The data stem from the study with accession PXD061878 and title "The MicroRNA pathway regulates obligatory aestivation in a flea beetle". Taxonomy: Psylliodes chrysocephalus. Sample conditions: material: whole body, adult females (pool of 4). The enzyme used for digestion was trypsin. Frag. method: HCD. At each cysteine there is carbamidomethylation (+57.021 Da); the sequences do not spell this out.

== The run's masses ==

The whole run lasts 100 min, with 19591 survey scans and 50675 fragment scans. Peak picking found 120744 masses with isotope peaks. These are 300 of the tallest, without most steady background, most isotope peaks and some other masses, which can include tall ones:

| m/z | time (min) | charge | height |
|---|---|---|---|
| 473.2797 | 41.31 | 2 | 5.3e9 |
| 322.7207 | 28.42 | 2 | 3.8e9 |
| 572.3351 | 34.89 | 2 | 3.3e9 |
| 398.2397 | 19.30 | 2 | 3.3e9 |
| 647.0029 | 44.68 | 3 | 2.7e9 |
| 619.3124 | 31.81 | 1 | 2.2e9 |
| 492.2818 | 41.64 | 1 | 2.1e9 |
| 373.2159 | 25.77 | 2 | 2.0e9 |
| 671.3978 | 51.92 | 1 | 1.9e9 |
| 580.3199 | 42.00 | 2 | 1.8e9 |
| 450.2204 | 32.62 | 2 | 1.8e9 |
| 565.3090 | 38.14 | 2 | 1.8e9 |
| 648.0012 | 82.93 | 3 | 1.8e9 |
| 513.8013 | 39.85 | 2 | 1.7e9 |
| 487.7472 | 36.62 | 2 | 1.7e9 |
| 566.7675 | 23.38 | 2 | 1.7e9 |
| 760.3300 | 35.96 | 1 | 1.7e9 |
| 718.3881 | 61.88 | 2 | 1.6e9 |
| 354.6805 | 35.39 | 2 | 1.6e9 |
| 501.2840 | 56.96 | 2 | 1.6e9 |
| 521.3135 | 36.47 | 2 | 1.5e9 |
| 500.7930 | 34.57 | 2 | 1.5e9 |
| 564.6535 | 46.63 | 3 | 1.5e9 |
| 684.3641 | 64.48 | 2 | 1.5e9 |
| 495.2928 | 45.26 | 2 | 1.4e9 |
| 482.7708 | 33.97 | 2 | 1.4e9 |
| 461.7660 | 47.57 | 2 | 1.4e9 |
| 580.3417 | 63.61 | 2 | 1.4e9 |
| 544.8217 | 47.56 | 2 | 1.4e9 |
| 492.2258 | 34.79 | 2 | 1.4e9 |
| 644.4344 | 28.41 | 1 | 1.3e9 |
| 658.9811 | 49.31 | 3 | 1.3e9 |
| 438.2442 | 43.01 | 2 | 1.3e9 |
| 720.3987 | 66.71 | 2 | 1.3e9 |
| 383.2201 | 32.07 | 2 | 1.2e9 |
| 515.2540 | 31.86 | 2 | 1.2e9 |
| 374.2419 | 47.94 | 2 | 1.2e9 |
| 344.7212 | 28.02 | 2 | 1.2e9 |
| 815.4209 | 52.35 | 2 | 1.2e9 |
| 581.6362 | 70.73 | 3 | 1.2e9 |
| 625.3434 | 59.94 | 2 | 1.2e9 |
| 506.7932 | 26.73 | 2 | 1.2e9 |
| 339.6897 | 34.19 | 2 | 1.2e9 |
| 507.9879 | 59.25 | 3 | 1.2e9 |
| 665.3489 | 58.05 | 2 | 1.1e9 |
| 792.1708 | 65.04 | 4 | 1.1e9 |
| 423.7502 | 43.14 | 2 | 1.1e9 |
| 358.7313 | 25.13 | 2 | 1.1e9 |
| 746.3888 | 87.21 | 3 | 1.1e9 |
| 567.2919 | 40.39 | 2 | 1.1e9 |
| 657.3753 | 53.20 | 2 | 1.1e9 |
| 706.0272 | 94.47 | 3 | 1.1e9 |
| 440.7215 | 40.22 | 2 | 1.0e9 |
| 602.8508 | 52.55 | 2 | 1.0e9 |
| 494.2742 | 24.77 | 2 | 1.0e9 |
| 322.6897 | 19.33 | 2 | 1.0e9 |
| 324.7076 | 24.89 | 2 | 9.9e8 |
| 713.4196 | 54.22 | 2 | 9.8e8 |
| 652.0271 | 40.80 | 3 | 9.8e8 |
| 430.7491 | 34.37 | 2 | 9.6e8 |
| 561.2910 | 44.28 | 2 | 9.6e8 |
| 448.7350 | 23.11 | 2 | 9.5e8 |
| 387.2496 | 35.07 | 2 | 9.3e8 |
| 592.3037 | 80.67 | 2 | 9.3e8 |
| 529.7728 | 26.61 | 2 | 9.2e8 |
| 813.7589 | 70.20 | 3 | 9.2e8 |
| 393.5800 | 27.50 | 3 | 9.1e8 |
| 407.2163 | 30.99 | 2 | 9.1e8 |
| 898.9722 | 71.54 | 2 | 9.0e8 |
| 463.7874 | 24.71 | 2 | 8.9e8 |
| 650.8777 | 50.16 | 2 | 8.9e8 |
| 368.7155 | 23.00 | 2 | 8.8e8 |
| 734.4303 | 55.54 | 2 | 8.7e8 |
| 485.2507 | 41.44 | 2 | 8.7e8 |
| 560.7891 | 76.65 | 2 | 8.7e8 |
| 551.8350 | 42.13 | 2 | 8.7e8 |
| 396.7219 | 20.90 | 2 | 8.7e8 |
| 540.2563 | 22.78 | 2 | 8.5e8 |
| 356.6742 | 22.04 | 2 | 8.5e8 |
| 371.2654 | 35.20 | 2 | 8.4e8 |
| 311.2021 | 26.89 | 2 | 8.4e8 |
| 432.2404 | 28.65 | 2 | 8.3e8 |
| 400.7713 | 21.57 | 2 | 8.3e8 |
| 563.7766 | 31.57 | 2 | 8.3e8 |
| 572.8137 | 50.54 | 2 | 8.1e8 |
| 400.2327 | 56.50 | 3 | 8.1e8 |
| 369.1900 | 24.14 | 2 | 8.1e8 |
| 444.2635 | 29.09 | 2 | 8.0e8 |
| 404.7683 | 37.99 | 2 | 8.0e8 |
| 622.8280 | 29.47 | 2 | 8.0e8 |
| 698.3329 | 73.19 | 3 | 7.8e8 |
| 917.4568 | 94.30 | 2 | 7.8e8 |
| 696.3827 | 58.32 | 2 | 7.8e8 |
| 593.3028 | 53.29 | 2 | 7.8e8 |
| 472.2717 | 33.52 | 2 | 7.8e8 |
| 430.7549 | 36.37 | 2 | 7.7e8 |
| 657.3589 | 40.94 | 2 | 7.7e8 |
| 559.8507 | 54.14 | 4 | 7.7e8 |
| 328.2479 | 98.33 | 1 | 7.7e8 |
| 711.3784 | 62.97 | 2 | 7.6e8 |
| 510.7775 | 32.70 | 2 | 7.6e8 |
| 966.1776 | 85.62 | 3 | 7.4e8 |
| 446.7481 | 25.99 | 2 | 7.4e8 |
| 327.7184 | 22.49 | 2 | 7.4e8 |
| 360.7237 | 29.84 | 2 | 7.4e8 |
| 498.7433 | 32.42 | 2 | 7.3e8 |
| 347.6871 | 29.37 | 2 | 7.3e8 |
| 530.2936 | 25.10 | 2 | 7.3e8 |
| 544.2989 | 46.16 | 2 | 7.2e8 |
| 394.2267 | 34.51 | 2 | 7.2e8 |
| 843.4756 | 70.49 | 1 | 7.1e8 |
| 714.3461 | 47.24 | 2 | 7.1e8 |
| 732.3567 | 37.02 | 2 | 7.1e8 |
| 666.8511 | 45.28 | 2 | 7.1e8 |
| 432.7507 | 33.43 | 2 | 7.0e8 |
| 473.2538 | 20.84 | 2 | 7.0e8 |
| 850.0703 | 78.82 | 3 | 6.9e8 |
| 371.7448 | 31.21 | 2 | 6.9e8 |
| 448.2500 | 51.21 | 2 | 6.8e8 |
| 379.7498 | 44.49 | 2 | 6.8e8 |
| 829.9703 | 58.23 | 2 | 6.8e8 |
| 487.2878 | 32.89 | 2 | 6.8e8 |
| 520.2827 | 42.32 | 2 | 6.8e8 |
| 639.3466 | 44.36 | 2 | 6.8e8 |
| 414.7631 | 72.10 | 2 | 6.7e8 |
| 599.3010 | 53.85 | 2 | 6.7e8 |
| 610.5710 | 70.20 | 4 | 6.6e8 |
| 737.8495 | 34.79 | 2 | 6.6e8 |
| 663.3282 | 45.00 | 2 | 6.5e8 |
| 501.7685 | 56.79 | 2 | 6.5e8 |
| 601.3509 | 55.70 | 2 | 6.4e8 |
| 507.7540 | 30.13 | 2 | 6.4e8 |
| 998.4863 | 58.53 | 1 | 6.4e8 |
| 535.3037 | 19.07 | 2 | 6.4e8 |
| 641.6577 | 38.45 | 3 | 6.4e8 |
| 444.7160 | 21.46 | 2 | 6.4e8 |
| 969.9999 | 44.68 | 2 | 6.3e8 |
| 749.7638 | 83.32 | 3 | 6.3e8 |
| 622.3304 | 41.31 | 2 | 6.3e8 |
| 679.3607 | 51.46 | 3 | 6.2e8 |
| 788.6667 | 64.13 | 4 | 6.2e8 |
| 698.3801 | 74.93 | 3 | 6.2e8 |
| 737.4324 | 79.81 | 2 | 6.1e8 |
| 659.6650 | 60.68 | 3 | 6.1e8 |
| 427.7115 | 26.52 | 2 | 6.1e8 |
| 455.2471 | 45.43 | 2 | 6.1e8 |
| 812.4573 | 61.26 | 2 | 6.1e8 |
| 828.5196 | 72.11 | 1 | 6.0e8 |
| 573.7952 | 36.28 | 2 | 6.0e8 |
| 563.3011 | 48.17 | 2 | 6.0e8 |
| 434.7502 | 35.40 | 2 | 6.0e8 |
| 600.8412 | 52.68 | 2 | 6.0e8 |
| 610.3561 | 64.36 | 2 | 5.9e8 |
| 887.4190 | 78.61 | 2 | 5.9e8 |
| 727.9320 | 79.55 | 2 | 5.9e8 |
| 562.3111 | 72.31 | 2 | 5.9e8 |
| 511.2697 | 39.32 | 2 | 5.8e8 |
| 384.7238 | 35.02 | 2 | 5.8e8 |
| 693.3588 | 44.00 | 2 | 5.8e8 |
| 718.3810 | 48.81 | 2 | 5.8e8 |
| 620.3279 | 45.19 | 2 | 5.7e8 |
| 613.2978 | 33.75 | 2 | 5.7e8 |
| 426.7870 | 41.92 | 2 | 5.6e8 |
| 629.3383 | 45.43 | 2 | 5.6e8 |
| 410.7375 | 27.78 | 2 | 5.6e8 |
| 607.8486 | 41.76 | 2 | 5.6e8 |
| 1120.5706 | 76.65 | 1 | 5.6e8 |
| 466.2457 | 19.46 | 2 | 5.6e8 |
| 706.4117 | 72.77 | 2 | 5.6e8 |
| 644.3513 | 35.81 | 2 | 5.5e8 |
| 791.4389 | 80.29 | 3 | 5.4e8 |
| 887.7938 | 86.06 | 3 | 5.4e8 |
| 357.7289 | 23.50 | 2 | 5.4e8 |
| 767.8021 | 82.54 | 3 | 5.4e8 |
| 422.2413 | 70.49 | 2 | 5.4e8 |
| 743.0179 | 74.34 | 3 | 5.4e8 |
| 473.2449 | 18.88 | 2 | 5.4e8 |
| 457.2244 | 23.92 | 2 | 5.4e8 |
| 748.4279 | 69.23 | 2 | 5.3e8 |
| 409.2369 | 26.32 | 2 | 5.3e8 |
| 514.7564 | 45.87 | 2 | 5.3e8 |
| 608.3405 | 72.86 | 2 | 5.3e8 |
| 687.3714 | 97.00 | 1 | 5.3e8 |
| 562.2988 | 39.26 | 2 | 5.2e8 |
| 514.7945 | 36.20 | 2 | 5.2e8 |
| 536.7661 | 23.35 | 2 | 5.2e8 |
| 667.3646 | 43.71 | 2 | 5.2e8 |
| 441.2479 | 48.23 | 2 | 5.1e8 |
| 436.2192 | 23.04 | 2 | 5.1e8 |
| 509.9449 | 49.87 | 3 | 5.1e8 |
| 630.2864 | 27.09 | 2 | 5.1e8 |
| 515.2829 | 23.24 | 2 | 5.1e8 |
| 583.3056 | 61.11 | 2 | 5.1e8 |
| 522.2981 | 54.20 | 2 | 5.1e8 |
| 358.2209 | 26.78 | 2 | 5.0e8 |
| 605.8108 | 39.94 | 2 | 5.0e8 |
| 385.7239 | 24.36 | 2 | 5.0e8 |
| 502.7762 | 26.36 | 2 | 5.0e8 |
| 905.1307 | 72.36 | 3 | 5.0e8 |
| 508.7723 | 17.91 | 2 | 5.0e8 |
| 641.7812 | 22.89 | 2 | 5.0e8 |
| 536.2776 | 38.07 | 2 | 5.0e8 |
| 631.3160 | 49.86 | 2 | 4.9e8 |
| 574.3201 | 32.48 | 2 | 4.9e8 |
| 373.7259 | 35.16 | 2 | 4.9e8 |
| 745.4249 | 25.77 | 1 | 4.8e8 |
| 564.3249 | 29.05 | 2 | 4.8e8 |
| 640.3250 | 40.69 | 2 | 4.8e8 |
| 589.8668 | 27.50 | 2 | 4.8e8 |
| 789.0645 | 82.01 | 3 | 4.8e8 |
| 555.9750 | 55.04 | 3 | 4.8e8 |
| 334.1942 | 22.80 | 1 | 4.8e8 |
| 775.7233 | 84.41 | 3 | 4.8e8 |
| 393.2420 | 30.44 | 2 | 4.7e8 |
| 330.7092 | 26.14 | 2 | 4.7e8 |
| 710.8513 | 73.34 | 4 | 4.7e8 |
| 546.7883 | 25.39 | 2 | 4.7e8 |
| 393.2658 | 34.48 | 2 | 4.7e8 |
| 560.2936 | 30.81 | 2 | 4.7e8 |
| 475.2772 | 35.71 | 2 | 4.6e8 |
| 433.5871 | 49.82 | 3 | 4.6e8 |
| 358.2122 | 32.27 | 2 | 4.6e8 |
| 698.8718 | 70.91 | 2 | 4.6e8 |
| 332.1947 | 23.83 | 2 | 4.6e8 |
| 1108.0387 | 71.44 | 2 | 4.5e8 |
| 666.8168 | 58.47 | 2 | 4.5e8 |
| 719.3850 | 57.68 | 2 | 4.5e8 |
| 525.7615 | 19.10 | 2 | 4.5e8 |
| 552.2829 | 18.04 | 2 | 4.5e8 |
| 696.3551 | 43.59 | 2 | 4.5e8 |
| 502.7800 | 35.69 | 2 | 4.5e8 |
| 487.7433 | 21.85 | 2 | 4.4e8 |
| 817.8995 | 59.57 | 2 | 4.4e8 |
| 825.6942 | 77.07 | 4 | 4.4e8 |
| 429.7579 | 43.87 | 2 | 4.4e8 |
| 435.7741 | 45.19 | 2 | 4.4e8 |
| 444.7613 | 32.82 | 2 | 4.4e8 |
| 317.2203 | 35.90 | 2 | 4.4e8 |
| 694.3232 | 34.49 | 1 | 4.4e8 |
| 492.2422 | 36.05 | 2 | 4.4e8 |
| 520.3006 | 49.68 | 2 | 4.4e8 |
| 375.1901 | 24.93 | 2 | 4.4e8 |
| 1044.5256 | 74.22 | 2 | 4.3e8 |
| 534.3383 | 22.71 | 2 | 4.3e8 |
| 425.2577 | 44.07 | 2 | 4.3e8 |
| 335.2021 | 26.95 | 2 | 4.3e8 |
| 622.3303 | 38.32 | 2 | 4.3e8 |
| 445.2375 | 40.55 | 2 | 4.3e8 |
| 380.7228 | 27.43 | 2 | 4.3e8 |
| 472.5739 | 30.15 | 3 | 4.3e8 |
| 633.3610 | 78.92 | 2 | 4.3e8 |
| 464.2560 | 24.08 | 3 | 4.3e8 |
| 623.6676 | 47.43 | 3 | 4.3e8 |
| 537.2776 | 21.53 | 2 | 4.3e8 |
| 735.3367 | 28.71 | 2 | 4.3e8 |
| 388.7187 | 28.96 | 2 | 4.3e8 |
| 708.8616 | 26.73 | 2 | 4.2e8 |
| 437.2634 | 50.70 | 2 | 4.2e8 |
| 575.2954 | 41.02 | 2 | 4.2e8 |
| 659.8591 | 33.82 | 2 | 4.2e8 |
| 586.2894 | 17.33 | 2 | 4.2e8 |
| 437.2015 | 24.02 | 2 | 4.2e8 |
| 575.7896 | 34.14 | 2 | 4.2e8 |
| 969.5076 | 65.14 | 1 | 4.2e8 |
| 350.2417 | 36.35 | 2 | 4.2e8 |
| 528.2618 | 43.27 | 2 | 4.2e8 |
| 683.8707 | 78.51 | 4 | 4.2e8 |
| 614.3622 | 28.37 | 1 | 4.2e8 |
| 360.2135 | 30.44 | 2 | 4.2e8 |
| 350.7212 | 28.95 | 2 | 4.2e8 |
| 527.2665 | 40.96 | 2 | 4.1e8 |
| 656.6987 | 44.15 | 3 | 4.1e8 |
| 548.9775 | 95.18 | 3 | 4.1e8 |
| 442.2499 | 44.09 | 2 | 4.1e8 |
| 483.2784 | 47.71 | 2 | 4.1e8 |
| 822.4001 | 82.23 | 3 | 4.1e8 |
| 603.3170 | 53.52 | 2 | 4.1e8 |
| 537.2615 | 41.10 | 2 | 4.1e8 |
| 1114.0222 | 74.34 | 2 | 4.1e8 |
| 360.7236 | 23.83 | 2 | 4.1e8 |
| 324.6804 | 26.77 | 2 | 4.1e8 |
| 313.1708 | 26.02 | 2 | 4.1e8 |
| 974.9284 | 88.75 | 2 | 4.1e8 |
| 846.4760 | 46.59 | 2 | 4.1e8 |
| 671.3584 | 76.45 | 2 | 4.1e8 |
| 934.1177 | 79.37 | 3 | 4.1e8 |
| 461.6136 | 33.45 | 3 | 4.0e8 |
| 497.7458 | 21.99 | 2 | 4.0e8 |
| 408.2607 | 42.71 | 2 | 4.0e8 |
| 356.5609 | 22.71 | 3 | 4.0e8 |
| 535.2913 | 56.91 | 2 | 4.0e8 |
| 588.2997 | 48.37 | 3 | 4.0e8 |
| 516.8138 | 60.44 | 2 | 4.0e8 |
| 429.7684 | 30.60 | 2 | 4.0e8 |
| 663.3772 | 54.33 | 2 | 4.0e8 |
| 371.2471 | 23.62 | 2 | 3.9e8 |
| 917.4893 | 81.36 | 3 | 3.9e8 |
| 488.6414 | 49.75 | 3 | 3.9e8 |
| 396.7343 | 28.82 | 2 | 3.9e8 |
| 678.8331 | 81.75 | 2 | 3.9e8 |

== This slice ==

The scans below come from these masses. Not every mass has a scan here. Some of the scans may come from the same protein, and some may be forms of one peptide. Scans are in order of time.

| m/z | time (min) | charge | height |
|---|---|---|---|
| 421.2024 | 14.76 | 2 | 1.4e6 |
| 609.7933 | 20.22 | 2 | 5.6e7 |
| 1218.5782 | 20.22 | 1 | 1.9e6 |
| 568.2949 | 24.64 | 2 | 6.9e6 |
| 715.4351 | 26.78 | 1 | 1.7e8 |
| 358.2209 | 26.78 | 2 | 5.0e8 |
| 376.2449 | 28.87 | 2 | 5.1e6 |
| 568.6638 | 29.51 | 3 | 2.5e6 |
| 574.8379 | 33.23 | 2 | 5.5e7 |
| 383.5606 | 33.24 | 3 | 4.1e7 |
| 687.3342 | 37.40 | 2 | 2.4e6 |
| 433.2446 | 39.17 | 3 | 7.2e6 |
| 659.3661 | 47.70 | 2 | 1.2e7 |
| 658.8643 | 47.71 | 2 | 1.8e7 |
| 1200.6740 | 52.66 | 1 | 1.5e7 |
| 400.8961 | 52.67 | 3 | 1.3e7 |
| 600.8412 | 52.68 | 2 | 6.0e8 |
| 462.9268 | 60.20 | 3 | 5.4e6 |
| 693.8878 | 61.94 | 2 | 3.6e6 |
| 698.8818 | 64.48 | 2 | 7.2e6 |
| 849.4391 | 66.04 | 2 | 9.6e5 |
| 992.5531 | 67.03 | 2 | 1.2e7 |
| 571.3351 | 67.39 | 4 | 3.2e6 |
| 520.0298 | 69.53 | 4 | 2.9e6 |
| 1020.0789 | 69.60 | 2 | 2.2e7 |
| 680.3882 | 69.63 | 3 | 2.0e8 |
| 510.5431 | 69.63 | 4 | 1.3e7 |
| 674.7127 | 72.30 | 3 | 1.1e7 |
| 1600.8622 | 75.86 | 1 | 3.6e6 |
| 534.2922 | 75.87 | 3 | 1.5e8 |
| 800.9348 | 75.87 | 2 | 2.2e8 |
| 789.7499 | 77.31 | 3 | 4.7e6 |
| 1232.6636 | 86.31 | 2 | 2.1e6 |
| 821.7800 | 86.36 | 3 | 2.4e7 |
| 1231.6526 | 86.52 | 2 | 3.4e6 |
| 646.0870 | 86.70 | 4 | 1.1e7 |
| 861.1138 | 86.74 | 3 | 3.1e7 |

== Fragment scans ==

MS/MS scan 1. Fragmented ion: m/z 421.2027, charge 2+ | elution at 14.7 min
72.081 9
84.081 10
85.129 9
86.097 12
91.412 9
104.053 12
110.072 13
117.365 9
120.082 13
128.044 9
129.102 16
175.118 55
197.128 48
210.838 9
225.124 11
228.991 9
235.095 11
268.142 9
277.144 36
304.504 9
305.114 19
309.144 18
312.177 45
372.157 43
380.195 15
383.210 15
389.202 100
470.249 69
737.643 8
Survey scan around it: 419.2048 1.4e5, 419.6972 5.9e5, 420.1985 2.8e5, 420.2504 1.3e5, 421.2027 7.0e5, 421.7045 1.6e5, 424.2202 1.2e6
What it could be:
1) [Gln->pyro-Glu]-QIM[Oxidation]SAHR [high, 99%]
From: Oligomycin sensitivity conferral protein (PSYICH_LOCUS4849, A0A9P0CPJ2)
Peak assignments:
86.097 → imm L/I
104.053 → imm M
110.072 → imm H
175.118 → y1
197.128 → a2
225.124 → b2
277.144 → y5-CH4SO 2+
309.144 → y5 2+
312.177 → y2
372.157 → b3
383.210 → y3
389.202 → precursor-CH4SO 2+
470.249 → y4

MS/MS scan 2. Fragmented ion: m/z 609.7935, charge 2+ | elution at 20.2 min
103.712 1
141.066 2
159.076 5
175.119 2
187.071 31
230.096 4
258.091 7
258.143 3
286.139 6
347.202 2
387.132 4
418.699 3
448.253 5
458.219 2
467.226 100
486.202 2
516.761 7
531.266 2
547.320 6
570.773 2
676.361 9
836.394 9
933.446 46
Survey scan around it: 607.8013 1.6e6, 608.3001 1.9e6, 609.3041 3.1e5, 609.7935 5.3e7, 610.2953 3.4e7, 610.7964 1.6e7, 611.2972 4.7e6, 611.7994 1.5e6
What it could be:
1) GEVPCEVTTAR [high, 99%]
From: Oligomycin sensitivity conferral protein (PSYICH_LOCUS4849, A0A9P0CPJ2)
Peak assignments:
159.076 → a2
175.119 → y1
187.071 → b2
230.096 → internal PC-CO
258.091 → internal PC
258.143 → a3
286.139 → b3
347.202 → y3
387.132 → internal PCE
418.699 → y7 2+
448.253 → y4
458.219 → y8-H2O 2+
467.226 → y8 2+
486.202 → internal EVPC
516.761 → y9 2+
547.320 → y5
676.361 → y6
836.394 → y7
933.446 → y8

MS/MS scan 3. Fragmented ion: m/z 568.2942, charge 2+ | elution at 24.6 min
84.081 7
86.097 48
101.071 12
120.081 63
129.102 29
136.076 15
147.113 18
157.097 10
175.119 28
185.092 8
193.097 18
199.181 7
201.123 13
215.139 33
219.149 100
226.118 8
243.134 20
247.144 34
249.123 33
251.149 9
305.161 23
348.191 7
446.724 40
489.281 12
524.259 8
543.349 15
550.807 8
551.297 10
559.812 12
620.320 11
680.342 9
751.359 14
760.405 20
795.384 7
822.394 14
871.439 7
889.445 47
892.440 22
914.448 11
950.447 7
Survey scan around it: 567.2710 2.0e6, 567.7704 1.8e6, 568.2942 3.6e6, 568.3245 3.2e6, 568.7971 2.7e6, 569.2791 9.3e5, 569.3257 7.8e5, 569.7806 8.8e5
What it could be:
1) FVEGCPTVVK [fairly high, 90%]
From: 39S ribosomal protein L12, mitochondrial (PSYICH_LOCUS10744, A0A9P0GI14)
Peak assignments:
84.081 → imm K-NH3
120.081 → imm F
129.102 → y1-H2O
147.113 → y1
219.149 → a2
247.144 → b2
348.191 → a3
543.349 → y5
760.405 → y7
871.439 → y8-H2O
889.445 → y8

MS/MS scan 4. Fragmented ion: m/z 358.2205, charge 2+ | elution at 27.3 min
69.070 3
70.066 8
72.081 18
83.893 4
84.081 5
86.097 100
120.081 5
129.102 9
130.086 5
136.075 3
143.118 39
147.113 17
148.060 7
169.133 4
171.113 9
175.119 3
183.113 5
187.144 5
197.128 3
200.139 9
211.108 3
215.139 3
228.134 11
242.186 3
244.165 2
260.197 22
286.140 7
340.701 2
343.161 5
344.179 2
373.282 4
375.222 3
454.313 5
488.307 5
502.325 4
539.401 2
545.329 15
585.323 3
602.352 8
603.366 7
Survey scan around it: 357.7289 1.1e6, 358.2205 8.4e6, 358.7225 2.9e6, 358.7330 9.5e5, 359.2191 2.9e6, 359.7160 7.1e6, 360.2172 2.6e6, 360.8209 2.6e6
What it could be:
1) AVGDLLK [fairly high, 85%]
2) AVGVEIK [very low, 5%]
3) AVDGIIK [very low, 5%]
From: Endothelin-converting enzyme 1 (PSYICH_LOCUS15470, A0A9P0GMR3)
Peak assignments for the first candidate:
72.081 → imm V
84.081 → imm K-NH3
86.097 → imm L/I
129.102 → y1-H2O
130.086 → y1-NH3
143.118 → a2
147.113 → y1
171.113 → b2
200.139 → a3
228.134 → b3
242.186 → y2-H2O
260.197 → y2
286.140 → internal GDL
343.161 → b4
373.282 → y3
488.307 → y4
545.329 → y5

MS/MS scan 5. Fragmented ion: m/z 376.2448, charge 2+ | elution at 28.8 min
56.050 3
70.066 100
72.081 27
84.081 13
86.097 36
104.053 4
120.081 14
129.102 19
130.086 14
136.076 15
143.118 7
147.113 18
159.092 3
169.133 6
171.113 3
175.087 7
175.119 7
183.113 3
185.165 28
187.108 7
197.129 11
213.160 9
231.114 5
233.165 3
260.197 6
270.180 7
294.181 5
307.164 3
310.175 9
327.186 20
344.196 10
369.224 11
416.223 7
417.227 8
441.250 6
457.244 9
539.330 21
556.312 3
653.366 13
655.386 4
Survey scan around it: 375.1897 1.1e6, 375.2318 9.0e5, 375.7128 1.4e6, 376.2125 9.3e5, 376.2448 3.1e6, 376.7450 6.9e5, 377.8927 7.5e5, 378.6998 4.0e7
What it could be:
1) VLGLPPR [medium, 70%]
From: Mitochondrial uncoupling protein 4 (PSYICH_LOCUS13519, A0A9P0D6Z4), if the peptide is right
Peak assignments:
70.066 → imm P
72.081 → imm V
86.097 → imm L/I
143.118 → internal LG-CO
171.113 → internal LG
175.119 → y1
185.165 → a2
213.160 → b2
270.180 → b3
369.224 → y3
539.330 → y5

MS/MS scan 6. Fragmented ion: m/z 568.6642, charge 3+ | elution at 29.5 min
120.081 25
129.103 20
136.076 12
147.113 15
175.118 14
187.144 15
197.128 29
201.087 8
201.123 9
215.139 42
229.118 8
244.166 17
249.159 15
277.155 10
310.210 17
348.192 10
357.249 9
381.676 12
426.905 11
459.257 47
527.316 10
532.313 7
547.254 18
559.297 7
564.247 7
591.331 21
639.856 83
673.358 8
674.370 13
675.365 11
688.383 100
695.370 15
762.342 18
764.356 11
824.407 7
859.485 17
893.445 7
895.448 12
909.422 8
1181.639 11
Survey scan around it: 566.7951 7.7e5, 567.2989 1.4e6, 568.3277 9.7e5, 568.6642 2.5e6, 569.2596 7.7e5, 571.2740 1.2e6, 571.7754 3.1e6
What it could be:
1) LTIPPPSNVEKPVSPK via the M+1 peak [fairly high, 90%]
From: 39S ribosomal protein L12, mitochondrial (PSYICH_LOCUS10744, A0A9P0GI14)
Peak assignments:
129.103 → y1-H2O
147.113 → y1
187.144 → a2
197.128 → b2-H2O
201.123 → internal VE-CO
215.139 → b2
229.118 → internal VE
244.166 → y2
310.210 → b3-H2O
459.257 → y13 3+
527.316 → y5
591.331 → y11 2+
639.856 → y12 2+
688.383 → y13 2+

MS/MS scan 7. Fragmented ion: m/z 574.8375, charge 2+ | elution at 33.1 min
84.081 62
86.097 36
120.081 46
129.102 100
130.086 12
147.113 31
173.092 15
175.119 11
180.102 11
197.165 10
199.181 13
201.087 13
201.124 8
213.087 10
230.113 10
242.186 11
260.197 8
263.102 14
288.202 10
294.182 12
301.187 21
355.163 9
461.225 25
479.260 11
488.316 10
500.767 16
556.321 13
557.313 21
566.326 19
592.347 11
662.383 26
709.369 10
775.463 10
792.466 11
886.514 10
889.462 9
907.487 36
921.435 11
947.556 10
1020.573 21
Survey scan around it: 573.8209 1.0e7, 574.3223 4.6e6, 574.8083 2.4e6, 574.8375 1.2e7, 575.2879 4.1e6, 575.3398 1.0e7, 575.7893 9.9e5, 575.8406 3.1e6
What it could be:
1) KLDTVINAFK [high, 99%]
From: Oligomycin sensitivity conferral protein (PSYICH_LOCUS4849, A0A9P0CPJ2)
Peak assignments:
84.081 → imm K-NH3
86.097 → imm L/I
120.081 → imm F
129.102 → y1-H2O
130.086 → y1-NH3
147.113 → y1
242.186 → b2
294.182 → y2
479.260 → y4
566.326 → precursor-NH3 2+
592.347 → y5
792.466 → y7
907.487 → y8
1020.573 → y9

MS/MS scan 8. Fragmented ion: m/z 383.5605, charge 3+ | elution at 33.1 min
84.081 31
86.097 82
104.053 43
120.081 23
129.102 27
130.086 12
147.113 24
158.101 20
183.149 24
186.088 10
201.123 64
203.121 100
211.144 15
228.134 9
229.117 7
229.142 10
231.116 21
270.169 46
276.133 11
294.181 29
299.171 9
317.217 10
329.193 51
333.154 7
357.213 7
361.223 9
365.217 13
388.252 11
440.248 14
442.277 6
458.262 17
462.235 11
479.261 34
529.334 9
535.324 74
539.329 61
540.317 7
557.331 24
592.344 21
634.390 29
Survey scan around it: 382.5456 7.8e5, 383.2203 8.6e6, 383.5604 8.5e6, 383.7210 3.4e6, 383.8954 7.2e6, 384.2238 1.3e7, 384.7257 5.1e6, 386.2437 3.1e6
Same neutral mass as scan 7, at another charge and at about the same time. Shared peaks include that scan's y1, y2, y4 and y5.
What it could be:
1) KLDTVINAFK [high, 99%]
From: Oligomycin sensitivity conferral protein (PSYICH_LOCUS4849, A0A9P0CPJ2)
Peak assignments:
84.081 → imm K-NH3
86.097 → imm L/I
120.081 → imm F
129.102 → y1-H2O
130.086 → y1-NH3
147.113 → y1
294.181 → y2
299.171 → internal INA
333.154 → internal NAF
357.213 → b3
365.217 → y3
440.248 → b4-H2O
458.262 → b4
462.235 → y4-NH3
479.261 → y4
529.334 → a5
557.331 → b5
592.344 → y5
Probably mixed in: MVFAGLK/2 at m/z 383.22, with b2 231.116, y3 317.217, y4 388.252, y5 535.324, y6 634.390

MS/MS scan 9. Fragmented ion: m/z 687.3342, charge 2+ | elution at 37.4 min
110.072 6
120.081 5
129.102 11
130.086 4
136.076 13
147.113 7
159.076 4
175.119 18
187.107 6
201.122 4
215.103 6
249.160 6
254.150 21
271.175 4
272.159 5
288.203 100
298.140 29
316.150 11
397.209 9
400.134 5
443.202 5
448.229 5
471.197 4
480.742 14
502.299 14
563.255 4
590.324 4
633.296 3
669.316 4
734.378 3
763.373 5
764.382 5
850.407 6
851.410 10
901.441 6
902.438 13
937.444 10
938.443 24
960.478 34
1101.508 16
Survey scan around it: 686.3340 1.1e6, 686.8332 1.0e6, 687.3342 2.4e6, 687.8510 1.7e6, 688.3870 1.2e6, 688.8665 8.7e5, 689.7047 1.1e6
What it could be:
1) GTLYSSSIDCLR via the M+2 peak [high, 99%]
From: Mitochondrial uncoupling protein 4 (PSYICH_LOCUS13519, A0A9P0D6Z4)
Peak assignments:
136.076 → imm Y
159.076 → b2
175.119 → y1
201.122 → internal SI
254.150 → b3-H2O
271.175 → y2-NH3
272.159 → b3
288.203 → y2
298.140 → internal SID-H2O
316.150 → internal SID
448.229 → y3
563.255 → y4
763.373 → y6
764.382 → y6 13C
850.407 → y7
851.410 → y7 13C
937.444 → y8
938.443 → y8 13C

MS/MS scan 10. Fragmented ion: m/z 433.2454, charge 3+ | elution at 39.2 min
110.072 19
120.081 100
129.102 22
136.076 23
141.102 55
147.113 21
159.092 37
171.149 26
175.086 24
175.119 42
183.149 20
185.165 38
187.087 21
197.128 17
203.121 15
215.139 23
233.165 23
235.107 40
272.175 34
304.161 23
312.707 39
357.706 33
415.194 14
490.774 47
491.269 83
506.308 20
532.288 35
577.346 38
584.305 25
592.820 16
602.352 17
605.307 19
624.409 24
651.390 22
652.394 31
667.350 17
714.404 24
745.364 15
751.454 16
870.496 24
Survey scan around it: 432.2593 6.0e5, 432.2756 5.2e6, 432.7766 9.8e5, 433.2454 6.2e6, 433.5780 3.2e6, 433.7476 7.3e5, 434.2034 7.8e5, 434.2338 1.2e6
What it could be:
1) LWQGVHAAFLR [high, 99%]
From: Mitochondrial uncoupling protein 4 (PSYICH_LOCUS13519, A0A9P0D6Z4)
Peak assignments:
110.072 → imm H
120.081 → imm F
159.092 → imm W
175.119 → y1
272.175 → a2
357.706 → y6 2+
491.269 → y9-NH3 2+
506.308 → y4
577.346 → y5
584.305 → y10-NH3 2+
592.820 → y10 2+
714.404 → y6
870.496 → y8

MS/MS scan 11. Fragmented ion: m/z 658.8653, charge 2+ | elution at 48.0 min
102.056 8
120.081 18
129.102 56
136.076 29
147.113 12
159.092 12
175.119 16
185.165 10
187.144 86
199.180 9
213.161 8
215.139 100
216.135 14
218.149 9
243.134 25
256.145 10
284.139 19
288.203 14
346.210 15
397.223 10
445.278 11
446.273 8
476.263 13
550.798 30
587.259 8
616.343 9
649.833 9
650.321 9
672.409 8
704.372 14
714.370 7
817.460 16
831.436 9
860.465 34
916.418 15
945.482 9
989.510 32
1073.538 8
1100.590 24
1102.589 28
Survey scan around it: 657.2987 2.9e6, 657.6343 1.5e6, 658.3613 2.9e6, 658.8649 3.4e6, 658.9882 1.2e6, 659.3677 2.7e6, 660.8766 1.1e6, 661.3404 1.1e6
What it could be:
1) TLIEGMNLVQAK [high, 99%]
From: 39S ribosomal protein L12, mitochondrial (PSYICH_LOCUS10744, A0A9P0GI14)
Peak assignments:
102.056 → imm E
129.102 → y1-H2O
147.113 → y1
185.165 → internal LV-CO
187.144 → a2
213.161 → internal LV
215.139 → b2
218.149 → y2
243.134 → internal IE
346.210 → y3
445.278 → y4
672.409 → y6
860.465 → y8
989.510 → y9
1102.589 → y10

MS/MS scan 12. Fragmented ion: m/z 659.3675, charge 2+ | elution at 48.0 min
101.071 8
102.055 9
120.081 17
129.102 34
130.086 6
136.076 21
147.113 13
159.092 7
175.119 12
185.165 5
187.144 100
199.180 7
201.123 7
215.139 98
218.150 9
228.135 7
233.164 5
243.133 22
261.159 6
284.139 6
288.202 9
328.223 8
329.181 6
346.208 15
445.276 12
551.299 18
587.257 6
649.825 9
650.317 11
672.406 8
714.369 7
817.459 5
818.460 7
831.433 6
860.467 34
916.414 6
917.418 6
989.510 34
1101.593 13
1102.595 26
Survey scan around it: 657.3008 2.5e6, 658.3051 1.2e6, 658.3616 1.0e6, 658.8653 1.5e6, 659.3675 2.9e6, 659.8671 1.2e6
What it could be:
1) TLIEGMNLVQAK via the M+1 peak [high, 99%]
From: 39S ribosomal protein L12, mitochondrial (PSYICH_LOCUS10744, A0A9P0GI14)
Peak assignments:
101.071 → imm Q
102.055 → imm E
129.102 → y1-H2O
130.086 → y1-NH3
147.113 → y1
187.144 → a2
201.123 → y2-NH3
215.139 → b2
218.150 → y2
228.135 → internal NL
243.133 → internal IE
328.223 → b3
329.181 → y3-NH3
346.208 → y3
445.276 → y4
672.406 → y6
860.467 → y8
989.510 → y9
1102.595 → y10

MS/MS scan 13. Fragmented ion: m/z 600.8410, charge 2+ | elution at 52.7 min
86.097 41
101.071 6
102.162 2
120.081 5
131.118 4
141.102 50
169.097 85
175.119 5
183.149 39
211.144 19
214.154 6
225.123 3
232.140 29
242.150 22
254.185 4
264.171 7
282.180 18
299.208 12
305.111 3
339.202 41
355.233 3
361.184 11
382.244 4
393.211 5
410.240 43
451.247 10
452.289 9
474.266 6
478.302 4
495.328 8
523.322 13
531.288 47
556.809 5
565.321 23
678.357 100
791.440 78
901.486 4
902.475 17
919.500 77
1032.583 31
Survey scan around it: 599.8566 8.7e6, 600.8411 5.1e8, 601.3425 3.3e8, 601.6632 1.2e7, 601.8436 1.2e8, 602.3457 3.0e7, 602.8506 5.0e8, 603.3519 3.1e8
What it could be:
1) APIQIFGIEGR [high, 99%]
From: Oligomycin sensitivity conferral protein (PSYICH_LOCUS4849, A0A9P0CPJ2)
Peak assignments:
86.097 → imm L/I
101.071 → imm Q
120.081 → imm F
141.102 → a2
169.097 → b2
175.119 → y1
183.149 → internal PI-CO
211.144 → internal PI
214.154 → internal IQ-CO
232.140 → y2
242.150 → internal IQ
254.185 → a3
264.171 → b3-H2O
282.180 → b3
339.202 → internal PIQ
355.233 → internal IQI
361.184 → y3
382.244 → a4
393.211 → b4-NH3
410.240 → b4
451.247 → y8-H2O 2+
452.289 → internal PIQI
474.266 → y4
495.328 → a5
523.322 → b5
531.288 → y5
556.809 → y10-NH3 2+
565.321 → y10 2+
678.357 → y6
791.440 → y7
901.486 → y8-H2O
902.475 → y8-NH3
919.500 → y8
1032.583 → y9

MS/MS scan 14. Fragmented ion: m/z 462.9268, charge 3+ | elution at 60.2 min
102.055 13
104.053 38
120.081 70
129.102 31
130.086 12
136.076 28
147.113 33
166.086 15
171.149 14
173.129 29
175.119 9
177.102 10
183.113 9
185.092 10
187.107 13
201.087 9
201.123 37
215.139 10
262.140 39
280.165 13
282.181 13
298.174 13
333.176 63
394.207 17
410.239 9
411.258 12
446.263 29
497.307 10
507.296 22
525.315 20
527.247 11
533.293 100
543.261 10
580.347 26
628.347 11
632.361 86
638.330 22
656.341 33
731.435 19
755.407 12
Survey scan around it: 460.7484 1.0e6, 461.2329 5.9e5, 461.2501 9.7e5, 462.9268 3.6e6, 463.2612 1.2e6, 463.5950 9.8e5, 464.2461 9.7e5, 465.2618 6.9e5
What it could be:
1) PSIIGGMVVSIADK [high, 99%]
From: Oligomycin sensitivity conferral protein (PSYICH_LOCUS4849, A0A9P0CPJ2)
Peak assignments:
104.053 → imm M
129.102 → y1-H2O
130.086 → y1-NH3
147.113 → y1
173.129 → internal SI-CO
183.113 → internal SI-H2O
185.092 → b2
187.107 → internal VS
201.123 → internal SI
262.140 → y2
280.165 → b3-H2O
298.174 → b3
333.176 → y3
411.258 → b4
446.263 → y4
507.296 → b6-H2O
533.293 → y5
628.347 → a7
632.361 → y6
638.330 → b7-H2O
656.341 → b7
731.435 → y7
755.407 → b8

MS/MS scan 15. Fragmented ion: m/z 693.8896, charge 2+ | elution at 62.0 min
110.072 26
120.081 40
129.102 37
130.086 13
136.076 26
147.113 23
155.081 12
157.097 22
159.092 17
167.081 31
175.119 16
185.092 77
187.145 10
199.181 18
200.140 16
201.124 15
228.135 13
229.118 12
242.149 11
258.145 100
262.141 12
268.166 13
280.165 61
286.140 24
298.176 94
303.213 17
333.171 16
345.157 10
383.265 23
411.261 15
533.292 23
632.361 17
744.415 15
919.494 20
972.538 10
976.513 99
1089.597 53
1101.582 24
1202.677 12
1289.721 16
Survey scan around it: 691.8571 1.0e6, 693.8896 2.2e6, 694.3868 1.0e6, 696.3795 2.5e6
The same neutral mass as scan 14, at another charge, but 2 min later. Shared peaks include scan 14's b2, b3, b4, y1, y2, y3, y5 and y6.
What it could be:
1) PSIIGGMVVSIADK [high, 99%]
From: Oligomycin sensitivity conferral protein (PSYICH_LOCUS4849, A0A9P0CPJ2)
Peak assignments:
129.102 → y1-H2O
130.086 → y1-NH3
147.113 → y1
157.097 → a2
167.081 → b2-H2O
185.092 → b2
201.124 → internal SI
228.135 → internal IGG
262.141 → y2
280.165 → b3-H2O
298.176 → b3
333.171 → y3
345.157 → internal GGMV
383.265 → a4
411.261 → b4
533.292 → y5
632.361 → y6
919.494 → y9
976.513 → y10
1089.597 → y11
1202.677 → y12
1289.721 → y13

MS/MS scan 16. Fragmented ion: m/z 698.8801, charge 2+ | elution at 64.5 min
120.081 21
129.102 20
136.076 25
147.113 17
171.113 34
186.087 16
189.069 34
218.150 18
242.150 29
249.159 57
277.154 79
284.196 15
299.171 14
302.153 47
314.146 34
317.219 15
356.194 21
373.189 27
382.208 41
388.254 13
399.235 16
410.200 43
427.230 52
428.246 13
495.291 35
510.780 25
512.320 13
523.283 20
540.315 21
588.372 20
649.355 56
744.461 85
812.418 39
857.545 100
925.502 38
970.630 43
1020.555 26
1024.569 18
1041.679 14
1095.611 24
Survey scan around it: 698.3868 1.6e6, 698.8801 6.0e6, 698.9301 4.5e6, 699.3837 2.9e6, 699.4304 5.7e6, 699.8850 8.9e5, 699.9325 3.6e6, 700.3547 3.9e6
What it could be:
1) MGIAVIYPYLEK [high, 99%]
From: Endothelin-converting enzyme 1 (PSYICH_LOCUS15470, A0A9P0GMR3)
Peak assignments:
129.102 → y1-H2O
136.076 → imm Y
147.113 → y1
189.069 → b2
284.196 → internal IAV
302.153 → b3
373.189 → b4
649.355 → y5
812.418 → y6
925.502 → y7
1024.569 → y8
1095.611 → y9
Probably mixed in: LGANAILGVSLAVAK/2 at m/z 698.93, with b2 171.113, y2 218.150, b3 242.150, y3 317.219, b4 356.194, y4 388.254, b5 427.230, b6 540.315, y6 588.372, y8 744.461, y9 857.545, y10 970.630

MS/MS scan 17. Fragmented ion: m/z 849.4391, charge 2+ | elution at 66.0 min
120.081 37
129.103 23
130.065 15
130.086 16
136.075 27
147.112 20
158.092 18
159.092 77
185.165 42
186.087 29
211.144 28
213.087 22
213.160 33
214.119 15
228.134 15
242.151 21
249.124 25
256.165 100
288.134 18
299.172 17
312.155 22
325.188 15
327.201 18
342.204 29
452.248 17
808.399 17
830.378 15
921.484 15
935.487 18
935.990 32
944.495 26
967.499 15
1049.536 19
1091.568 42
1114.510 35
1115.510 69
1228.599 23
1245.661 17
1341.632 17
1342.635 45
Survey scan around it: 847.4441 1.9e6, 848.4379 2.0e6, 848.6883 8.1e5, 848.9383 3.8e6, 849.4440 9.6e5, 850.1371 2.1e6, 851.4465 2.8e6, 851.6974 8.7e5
What it could be:
1) AALVNLGDLTTYDMAK via the M+2 peak [medium, 80%]
From: Mitochondrial uncoupling protein 4 (PSYICH_LOCUS13519, A0A9P0D6Z4), if the peptide is right
Peak assignments:
129.103 → y1-H2O
130.086 → y1-NH3
136.075 → imm Y
147.112 → y1
256.165 → b3
327.201 → internal LVN
452.248 → b5-NH3
1114.510 → y10
1115.510 → y10 13C
1341.632 → y12
1342.635 → y12 13C

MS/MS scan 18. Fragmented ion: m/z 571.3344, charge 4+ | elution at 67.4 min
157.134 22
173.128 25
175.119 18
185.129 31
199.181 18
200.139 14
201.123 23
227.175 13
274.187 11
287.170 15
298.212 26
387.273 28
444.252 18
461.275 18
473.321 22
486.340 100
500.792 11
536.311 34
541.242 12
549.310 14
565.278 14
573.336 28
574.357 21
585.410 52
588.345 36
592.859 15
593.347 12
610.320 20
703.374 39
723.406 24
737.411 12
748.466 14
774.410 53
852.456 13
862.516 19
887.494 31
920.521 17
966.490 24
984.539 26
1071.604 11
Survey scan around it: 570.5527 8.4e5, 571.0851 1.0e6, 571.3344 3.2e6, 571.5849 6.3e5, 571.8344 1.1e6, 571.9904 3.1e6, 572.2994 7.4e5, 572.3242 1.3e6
What it could be: unknown

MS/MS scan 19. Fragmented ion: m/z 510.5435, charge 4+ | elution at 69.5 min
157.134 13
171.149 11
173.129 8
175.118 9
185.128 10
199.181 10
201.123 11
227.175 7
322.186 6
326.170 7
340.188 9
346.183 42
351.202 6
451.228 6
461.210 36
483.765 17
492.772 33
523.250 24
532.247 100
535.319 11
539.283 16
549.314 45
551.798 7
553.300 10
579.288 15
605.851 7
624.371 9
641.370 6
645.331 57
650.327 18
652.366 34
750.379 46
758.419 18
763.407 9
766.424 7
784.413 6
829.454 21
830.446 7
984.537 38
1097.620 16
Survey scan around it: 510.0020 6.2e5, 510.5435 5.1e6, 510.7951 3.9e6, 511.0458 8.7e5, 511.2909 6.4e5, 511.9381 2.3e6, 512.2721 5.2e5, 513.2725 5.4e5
What it could be:
1) ISLKPETTNLLALLADNGR [high, 99%]
From: Oligomycin sensitivity conferral protein (PSYICH_LOCUS4849, A0A9P0CPJ2)
Peak assignments:
157.134 → internal LA-CO
173.129 → a2
175.118 → y1
185.128 → internal LA
199.181 → internal LL-CO
201.123 → b2
227.175 → internal LL
346.183 → y3
461.210 → y4
483.765 → b9-H2O 2+
492.772 → b9 2+
532.247 → y5
549.314 → b10 2+
605.851 → b11 2+
641.370 → b12 2+
645.331 → y6
758.419 → y7
829.454 → y8
984.537 → b9
1097.620 → b10

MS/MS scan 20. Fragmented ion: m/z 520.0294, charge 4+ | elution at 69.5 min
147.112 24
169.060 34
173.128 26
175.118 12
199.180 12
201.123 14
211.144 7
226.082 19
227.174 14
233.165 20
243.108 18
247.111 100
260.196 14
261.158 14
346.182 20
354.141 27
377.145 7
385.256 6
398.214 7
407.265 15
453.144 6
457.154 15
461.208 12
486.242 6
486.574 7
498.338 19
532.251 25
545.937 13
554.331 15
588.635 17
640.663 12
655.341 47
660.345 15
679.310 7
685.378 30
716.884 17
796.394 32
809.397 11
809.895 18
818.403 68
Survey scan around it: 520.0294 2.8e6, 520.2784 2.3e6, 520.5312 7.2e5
Against scan 19, this peptide measures about 37.94 Da heavier. Recurring here: scan 19's b2, y1, y3, y4 and y5. Shifted by that mass, divided by the ion's charge: that scan's b12 2+ to 660.345.
What it could be:
1) ISLKPETTNLLALLADNGR with a calcium ion in place of two protons (+37.947 Da); the site is not settled [fairly high, 90%]
From: Oligomycin sensitivity conferral protein (PSYICH_LOCUS4849, A0A9P0CPJ2)
Peak assignments:
173.128 → a2
175.118 → y1
201.123 → b2
346.182 → y3
461.208 → y4
532.251 → y5
588.635 → y16 3+
655.341 → y18 3+
660.345 → b12 2+
716.884 → b13 2+
809.397 → y15-H2O 2+
809.895 → y15-NH3 2+
818.403 → y15 2+

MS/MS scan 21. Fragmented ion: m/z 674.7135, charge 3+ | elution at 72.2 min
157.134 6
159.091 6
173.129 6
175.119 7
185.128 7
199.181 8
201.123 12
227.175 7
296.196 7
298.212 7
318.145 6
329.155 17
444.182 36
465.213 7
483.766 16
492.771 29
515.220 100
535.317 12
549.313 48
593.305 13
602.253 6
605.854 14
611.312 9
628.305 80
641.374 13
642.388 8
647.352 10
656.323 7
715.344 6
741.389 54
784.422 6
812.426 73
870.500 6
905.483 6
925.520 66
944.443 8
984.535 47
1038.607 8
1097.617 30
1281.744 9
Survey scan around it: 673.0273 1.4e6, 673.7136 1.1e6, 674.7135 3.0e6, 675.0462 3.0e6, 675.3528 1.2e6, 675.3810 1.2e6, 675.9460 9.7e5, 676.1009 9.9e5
Compared with scan 19, the neutral mass is about 17.03 Da lighter. Recurring here: that scan's b2, b9, b9 2+, b10, b10 2+, b11 2+, b12 2+ and y1. Shifted by that mass: that scan's y3 to 329.155, y4 to 444.182, y5 to 515.220, y6 to 628.305, y7 to 741.389.
What it could be:
1) ISLKPETTNLLALLADN[Ammonia-loss]GR [medium, 75%]
From: Oligomycin sensitivity conferral protein (PSYICH_LOCUS4849, A0A9P0CPJ2), if the peptide is right
Peak assignments:
157.134 → internal LA-CO
173.129 → a2
175.119 → y1
185.128 → internal LA
199.181 → internal LL-CO
201.123 → b2
227.175 → internal LL
296.196 → b3-H2O
298.212 → internal LLA
329.155 → y3
444.182 → y4
483.766 → b9-H2O 2+
492.771 → b9 2+
515.220 → y5
549.313 → b10 2+
605.854 → b11 2+
628.305 → y6
641.374 → b12 2+
656.323 → internal PETTNL
741.389 → y7
812.426 → y8
870.500 → b8
984.535 → b9
1097.617 → b10
1281.744 → b12

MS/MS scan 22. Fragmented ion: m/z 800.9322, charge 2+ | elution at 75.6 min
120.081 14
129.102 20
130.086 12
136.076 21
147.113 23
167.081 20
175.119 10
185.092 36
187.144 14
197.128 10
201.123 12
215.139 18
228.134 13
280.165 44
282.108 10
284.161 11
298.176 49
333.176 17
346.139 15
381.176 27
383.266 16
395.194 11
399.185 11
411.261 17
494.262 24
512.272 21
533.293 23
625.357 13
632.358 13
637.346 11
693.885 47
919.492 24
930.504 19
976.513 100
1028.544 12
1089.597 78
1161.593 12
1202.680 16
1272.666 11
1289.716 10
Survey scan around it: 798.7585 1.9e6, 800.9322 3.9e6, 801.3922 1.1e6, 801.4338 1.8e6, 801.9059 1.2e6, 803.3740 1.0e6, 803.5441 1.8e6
Relative to scan 15, this peptide measures about 214.09 Da heavier. The peaks in common include that scan's y3, y5, y6, y9, y10, y11, y12 and y13. Moved by the same mass: that scan's b2 to 399.185 (b4 here), b3 to 512.272 (b5 here), b4 to 625.357 (b6 here).
What it could be:
1) VDPSIIGGMVVSIADK [high, 99%]
From: Oligomycin sensitivity conferral protein (PSYICH_LOCUS4849, A0A9P0CPJ2)
Peak assignments:
129.102 → y1-H2O
130.086 → y1-NH3
147.113 → y1
167.081 → internal PS-H2O
185.092 → internal PS
201.123 → internal SI
228.134 → internal IGG
280.165 → internal PSI-H2O
284.161 → a3
298.176 → internal PSI
333.176 → y3
381.176 → b4-H2O
399.185 → b4
411.261 → internal PSII
494.262 → b5-H2O
512.272 → b5
533.293 → y5
625.357 → b6
632.358 → y6
693.885 → y14 2+
919.492 → y9
976.513 → y10
1089.597 → y11
1202.680 → y12
1289.716 → y13

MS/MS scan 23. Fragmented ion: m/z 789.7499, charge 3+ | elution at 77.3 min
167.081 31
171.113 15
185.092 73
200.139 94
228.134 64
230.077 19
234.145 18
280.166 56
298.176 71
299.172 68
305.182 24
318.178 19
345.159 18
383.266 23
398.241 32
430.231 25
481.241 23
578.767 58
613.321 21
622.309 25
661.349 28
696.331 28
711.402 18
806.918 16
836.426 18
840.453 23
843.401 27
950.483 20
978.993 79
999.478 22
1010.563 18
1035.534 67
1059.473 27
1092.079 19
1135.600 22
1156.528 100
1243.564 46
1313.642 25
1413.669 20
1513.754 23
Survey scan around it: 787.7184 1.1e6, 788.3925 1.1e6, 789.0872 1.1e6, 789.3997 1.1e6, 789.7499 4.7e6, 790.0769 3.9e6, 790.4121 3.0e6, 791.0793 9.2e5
Against scan 15, the neutral mass is about 980.46 Da heavier. The peaks in common include scan 15's b2 and b3. Shifted by that mass: that scan's y3 to 1313.642 (y12 here), y5 to 1513.754 (y14 here).
What it could be:
1) PSIIGGMVVSIADKYVDMSVASK [high, 99%]
From: Oligomycin sensitivity conferral protein (PSYICH_LOCUS4849, A0A9P0CPJ2)
Peak assignments:
167.081 → b2-H2O
171.113 → internal IG
185.092 → b2
228.134 → internal IGG
234.145 → y2
280.166 → b3-H2O
298.176 → b3
305.182 → y3
345.159 → internal GGMV
806.918 → y15 2+
836.426 → y8
950.483 → y18 2+
978.993 → y19 2+
999.478 → y9
1035.534 → y20 2+
1092.079 → y21 2+
1135.600 → y22 2+
1313.642 → y12
1513.754 → y14

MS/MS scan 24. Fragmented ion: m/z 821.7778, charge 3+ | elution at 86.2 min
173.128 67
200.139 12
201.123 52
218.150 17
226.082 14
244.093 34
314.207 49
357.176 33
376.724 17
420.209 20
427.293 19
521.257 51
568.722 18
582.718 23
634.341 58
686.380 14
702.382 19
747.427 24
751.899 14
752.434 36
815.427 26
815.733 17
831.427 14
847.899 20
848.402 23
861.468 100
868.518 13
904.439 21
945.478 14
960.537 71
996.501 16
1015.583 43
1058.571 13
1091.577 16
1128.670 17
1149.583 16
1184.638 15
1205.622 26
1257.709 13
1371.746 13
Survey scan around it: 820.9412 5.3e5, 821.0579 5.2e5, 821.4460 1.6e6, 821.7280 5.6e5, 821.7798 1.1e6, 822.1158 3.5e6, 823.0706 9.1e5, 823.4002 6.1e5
What it could be:
1) SIIIKPDTFLENMVNIITSDAK via the M+1 peak [high, 99%]
From: Endothelin-converting enzyme 1 (PSYICH_LOCUS15470, A0A9P0GMR3)
Peak assignments:
173.128 → a2
200.139 → y2-H2O
201.123 → b2
218.150 → y2
226.082 → internal EN-H2O
244.093 → internal EN
314.207 → b3
357.176 → internal LEN
420.209 → y4
427.293 → b4
521.257 → y5
634.341 → y6
686.380 → b12 2+
747.427 → y7
751.899 → b13 2+
861.468 → y8
868.518 → b8
945.478 → y17-H2O 2+
960.537 → y9
1015.583 → b9
1091.577 → y10
1128.670 → b10
1205.622 → y11
1257.709 → b11
1371.746 → b12

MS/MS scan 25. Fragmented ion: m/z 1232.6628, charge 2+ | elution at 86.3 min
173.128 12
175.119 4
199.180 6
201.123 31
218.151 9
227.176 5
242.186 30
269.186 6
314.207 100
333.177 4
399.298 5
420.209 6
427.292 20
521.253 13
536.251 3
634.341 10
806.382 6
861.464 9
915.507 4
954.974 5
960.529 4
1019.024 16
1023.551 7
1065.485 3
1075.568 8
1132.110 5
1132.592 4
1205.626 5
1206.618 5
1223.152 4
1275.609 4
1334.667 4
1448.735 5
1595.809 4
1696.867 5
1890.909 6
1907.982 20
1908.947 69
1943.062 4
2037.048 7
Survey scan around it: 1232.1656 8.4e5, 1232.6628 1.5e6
What it could be:
1) SIIIKPDTFLEN[Deamidated]MVNIITSDAK via the M+1 peak [fairly high, 90%]
From: Endothelin-converting enzyme 1 (PSYICH_LOCUS15470, A0A9P0GMR3)
Peak assignments:
173.128 → a2
199.180 → internal II-CO
201.123 → b2
218.151 → y2
227.176 → internal II
242.186 → internal IK
314.207 → b3
333.177 → y3
399.298 → a4
420.209 → y4
427.292 → b4
521.253 → y5
634.341 → y6
861.464 → y8
915.507 → b16 2+
954.974 → y17 2+
960.529 → y9
1019.024 → y18 2+
1075.568 → y19 2+
1132.110 → y20 2+
1206.618 → y11
1223.152 → precursor-H2O 2+
1448.735 → y13
1595.809 → y14
1696.867 → y15
1890.909 → y17-H2O
1908.947 → y17
1943.062 → b17
2037.048 → y18

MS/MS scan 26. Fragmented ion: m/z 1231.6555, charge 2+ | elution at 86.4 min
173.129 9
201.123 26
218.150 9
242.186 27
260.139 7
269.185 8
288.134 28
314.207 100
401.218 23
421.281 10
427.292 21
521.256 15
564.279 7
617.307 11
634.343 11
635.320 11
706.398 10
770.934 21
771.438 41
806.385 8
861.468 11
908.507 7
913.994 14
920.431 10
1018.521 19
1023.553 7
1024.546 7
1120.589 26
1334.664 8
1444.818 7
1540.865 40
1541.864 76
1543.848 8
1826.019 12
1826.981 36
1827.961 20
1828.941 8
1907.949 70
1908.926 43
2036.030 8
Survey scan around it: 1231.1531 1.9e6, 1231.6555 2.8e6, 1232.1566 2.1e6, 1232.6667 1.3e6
What it could be:
1) SIIIKPDTFLENMVNIITSDAK [fairly high, 90%]
From: Endothelin-converting enzyme 1 (PSYICH_LOCUS15470, A0A9P0GMR3)
Peak assignments:
173.129 → a2
201.123 → b2
218.150 → y2
314.207 → b3
427.292 → b4
521.256 → y5
634.343 → y6
861.468 → y8
1018.521 → y18 2+
1334.664 → y12
1907.949 → y17
2036.030 → y18
Probably mixed in: TWLYAPGMPPIIPDYDISLAVK/2 at m/z 1230.65, with b2 288.134, b3 401.218, b4 564.279, b5 635.320, y8 908.507, b8 920.431, y10 1120.589, y14 1540.865

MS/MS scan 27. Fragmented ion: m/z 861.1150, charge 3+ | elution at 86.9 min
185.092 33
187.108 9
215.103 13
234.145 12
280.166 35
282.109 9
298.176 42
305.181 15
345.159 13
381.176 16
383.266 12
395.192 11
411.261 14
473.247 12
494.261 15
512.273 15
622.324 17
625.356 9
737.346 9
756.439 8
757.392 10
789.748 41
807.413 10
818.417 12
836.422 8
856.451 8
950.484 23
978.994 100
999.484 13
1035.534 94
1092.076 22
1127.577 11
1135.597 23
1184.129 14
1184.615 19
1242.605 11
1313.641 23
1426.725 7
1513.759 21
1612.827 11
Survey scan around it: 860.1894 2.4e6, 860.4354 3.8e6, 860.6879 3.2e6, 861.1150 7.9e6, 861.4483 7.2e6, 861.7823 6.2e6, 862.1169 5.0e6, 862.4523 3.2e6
Against scan 23, this peptide measures about 214.10 Da heavier. Recurring here: that scan's y9, y12, y14, y18 2+, y19 2+, y20 2+, y21 2+ and y22 2+. Moved by the same mass: scan 23's b3 to 512.273 (b5 here).
What it could be:
1) VDPSIIGGMVVSIADKYVDMSVASK [high, 99%]
From: Oligomycin sensitivity conferral protein (PSYICH_LOCUS4849, A0A9P0CPJ2)
Peak assignments:
185.092 → internal PS
187.108 → a2
215.103 → b2
234.145 → y2
280.166 → internal PSI-H2O
298.176 → internal PSI
305.181 → y3
345.159 → internal GGMV
381.176 → b4-H2O
411.261 → internal PSII
494.261 → b5-H2O
512.273 → b5
622.324 → y6
625.356 → b6
737.346 → y7
789.748 → y23 3+
836.422 → y8
856.451 → y16 2+
950.484 → y18 2+
978.994 → y19 2+
999.484 → y9
1035.534 → y20 2+
1092.076 → y21 2+
1127.577 → y10
1135.597 → y22 2+
1184.129 → y23 2+
1242.605 → y11
1313.641 → y12
1426.725 → y13
1513.759 → y14
1612.827 → y15

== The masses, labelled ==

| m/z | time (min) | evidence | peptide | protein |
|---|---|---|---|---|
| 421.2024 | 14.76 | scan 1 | [Gln->pyro-Glu]-QIM[Oxidation]SAHR | Oligomycin sensitivity conferral protein (A0A9P0CPJ2) |
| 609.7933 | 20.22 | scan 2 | GEVPCEVTTAR | Oligomycin sensitivity conferral protein (A0A9P0CPJ2) |
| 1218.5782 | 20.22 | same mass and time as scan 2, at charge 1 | GEVPCEVTTAR | Oligomycin sensitivity conferral protein (A0A9P0CPJ2) |
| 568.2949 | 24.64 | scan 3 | FVEGCPTVVK | 39S ribosomal protein L12, mitochondrial (A0A9P0GI14) |
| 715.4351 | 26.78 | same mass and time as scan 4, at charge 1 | AVGDLLK | Endothelin-converting enzyme 1 (A0A9P0GMR3) |
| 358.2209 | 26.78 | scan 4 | AVGDLLK | Endothelin-converting enzyme 1 (A0A9P0GMR3) |
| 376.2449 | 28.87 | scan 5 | VLGLPPR (uncertain) | Mitochondrial uncoupling protein 4 (A0A9P0D6Z4), if the peptide is right |
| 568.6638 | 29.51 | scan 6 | LTIPPPSNVEKPVSPK via the M+1 peak | 39S ribosomal protein L12, mitochondrial (A0A9P0GI14) |
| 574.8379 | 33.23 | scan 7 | KLDTVINAFK | Oligomycin sensitivity conferral protein (A0A9P0CPJ2) |
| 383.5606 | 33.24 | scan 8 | KLDTVINAFK | Oligomycin sensitivity conferral protein (A0A9P0CPJ2) |
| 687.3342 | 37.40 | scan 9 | GTLYSSSIDCLR via the M+2 peak | Mitochondrial uncoupling protein 4 (A0A9P0D6Z4) |
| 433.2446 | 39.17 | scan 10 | LWQGVHAAFLR | Mitochondrial uncoupling protein 4 (A0A9P0D6Z4) |
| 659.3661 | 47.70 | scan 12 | TLIEGMNLVQAK via the M+1 peak | 39S ribosomal protein L12, mitochondrial (A0A9P0GI14) |
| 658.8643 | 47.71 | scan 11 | TLIEGMNLVQAK | 39S ribosomal protein L12, mitochondrial (A0A9P0GI14) |
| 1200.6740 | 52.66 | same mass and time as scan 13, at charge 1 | APIQIFGIEGR | Oligomycin sensitivity conferral protein (A0A9P0CPJ2) |
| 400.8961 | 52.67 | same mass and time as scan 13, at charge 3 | APIQIFGIEGR | Oligomycin sensitivity conferral protein (A0A9P0CPJ2) |
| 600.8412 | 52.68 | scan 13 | APIQIFGIEGR | Oligomycin sensitivity conferral protein (A0A9P0CPJ2) |
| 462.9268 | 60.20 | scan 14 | PSIIGGMVVSIADK | Oligomycin sensitivity conferral protein (A0A9P0CPJ2) |
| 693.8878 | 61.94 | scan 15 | PSIIGGMVVSIADK | Oligomycin sensitivity conferral protein (A0A9P0CPJ2) |
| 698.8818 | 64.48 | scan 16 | MGIAVIYPYLEK | Endothelin-converting enzyme 1 (A0A9P0GMR3) |
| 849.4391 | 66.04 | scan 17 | AALVNLGDLTTYDMAK via the M+2 peak (uncertain) | Mitochondrial uncoupling protein 4 (A0A9P0D6Z4), if the peptide is right |
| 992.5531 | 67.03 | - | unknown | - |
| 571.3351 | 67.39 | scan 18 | unknown | - |
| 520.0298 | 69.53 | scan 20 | ISLKPETTNLLALLADNGR with a calcium ion in place of two protons (+37.947 Da); the site is not settled | Oligomycin sensitivity conferral protein (A0A9P0CPJ2) |
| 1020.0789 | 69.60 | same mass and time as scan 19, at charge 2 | ISLKPETTNLLALLADNGR | Oligomycin sensitivity conferral protein (A0A9P0CPJ2) |
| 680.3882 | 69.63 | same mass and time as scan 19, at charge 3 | ISLKPETTNLLALLADNGR | Oligomycin sensitivity conferral protein (A0A9P0CPJ2) |
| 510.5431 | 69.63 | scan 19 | ISLKPETTNLLALLADNGR | Oligomycin sensitivity conferral protein (A0A9P0CPJ2) |
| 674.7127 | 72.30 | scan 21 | ISLKPETTNLLALLADN[Ammonia-loss]GR (uncertain) | Oligomycin sensitivity conferral protein (A0A9P0CPJ2), if the peptide is right |
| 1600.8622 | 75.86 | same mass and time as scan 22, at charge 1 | VDPSIIGGMVVSIADK | Oligomycin sensitivity conferral protein (A0A9P0CPJ2) |
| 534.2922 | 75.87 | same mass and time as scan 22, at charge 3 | VDPSIIGGMVVSIADK | Oligomycin sensitivity conferral protein (A0A9P0CPJ2) |
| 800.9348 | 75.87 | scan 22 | VDPSIIGGMVVSIADK | Oligomycin sensitivity conferral protein (A0A9P0CPJ2) |
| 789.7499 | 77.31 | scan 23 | PSIIGGMVVSIADKYVDMSVASK | Oligomycin sensitivity conferral protein (A0A9P0CPJ2) |
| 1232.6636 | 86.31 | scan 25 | SIIIKPDTFLEN[Deamidated]MVNIITSDAK via the M+1 peak | Endothelin-converting enzyme 1 (A0A9P0GMR3) |
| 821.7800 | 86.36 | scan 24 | SIIIKPDTFLENMVNIITSDAK via the M+1 peak | Endothelin-converting enzyme 1 (A0A9P0GMR3) |
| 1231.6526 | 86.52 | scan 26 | SIIIKPDTFLENMVNIITSDAK | Endothelin-converting enzyme 1 (A0A9P0GMR3) |
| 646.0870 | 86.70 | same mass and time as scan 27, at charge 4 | VDPSIIGGMVVSIADKYVDMSVASK | Oligomycin sensitivity conferral protein (A0A9P0CPJ2) |
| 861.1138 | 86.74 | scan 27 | VDPSIIGGMVVSIADKYVDMSVASK | Oligomycin sensitivity conferral protein (A0A9P0CPJ2) |

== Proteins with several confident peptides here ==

- Scans 1, 2, 7, 8, 13, 14, 15, 19, 20, 22, 23 and 27: 9 peptides of Oligomycin sensitivity conferral protein (PSYICH_LOCUS4849, A0A9P0CPJ2). These scans cover residues 25-35, 95-113, 116-143 and 173-197 of its 209 residues. Scan 21 may belong here too.
- Scans 3, 6, 11 and 12: 3 peptides of 39S ribosomal protein L12, mitochondrial (PSYICH_LOCUS10744, A0A9P0GI14). These scans cover residues 39-54, 135-146 and 148-157 of its 182 residues.
- Scans 4, 16, 24, 25 and 26: 3 peptides of Endothelin-converting enzyme 1 (PSYICH_LOCUS15470, A0A9P0GMR3). These scans cover residues 165-176, 291-297 and 537-558 of its 787 residues.
- Scans 9 and 10: 2 peptides of Mitochondrial uncoupling protein 4 (PSYICH_LOCUS13519, A0A9P0D6Z4). These scans cover residues 82-92 and 263-274 of its 319 residues. Scans 5 and 17 may belong here too.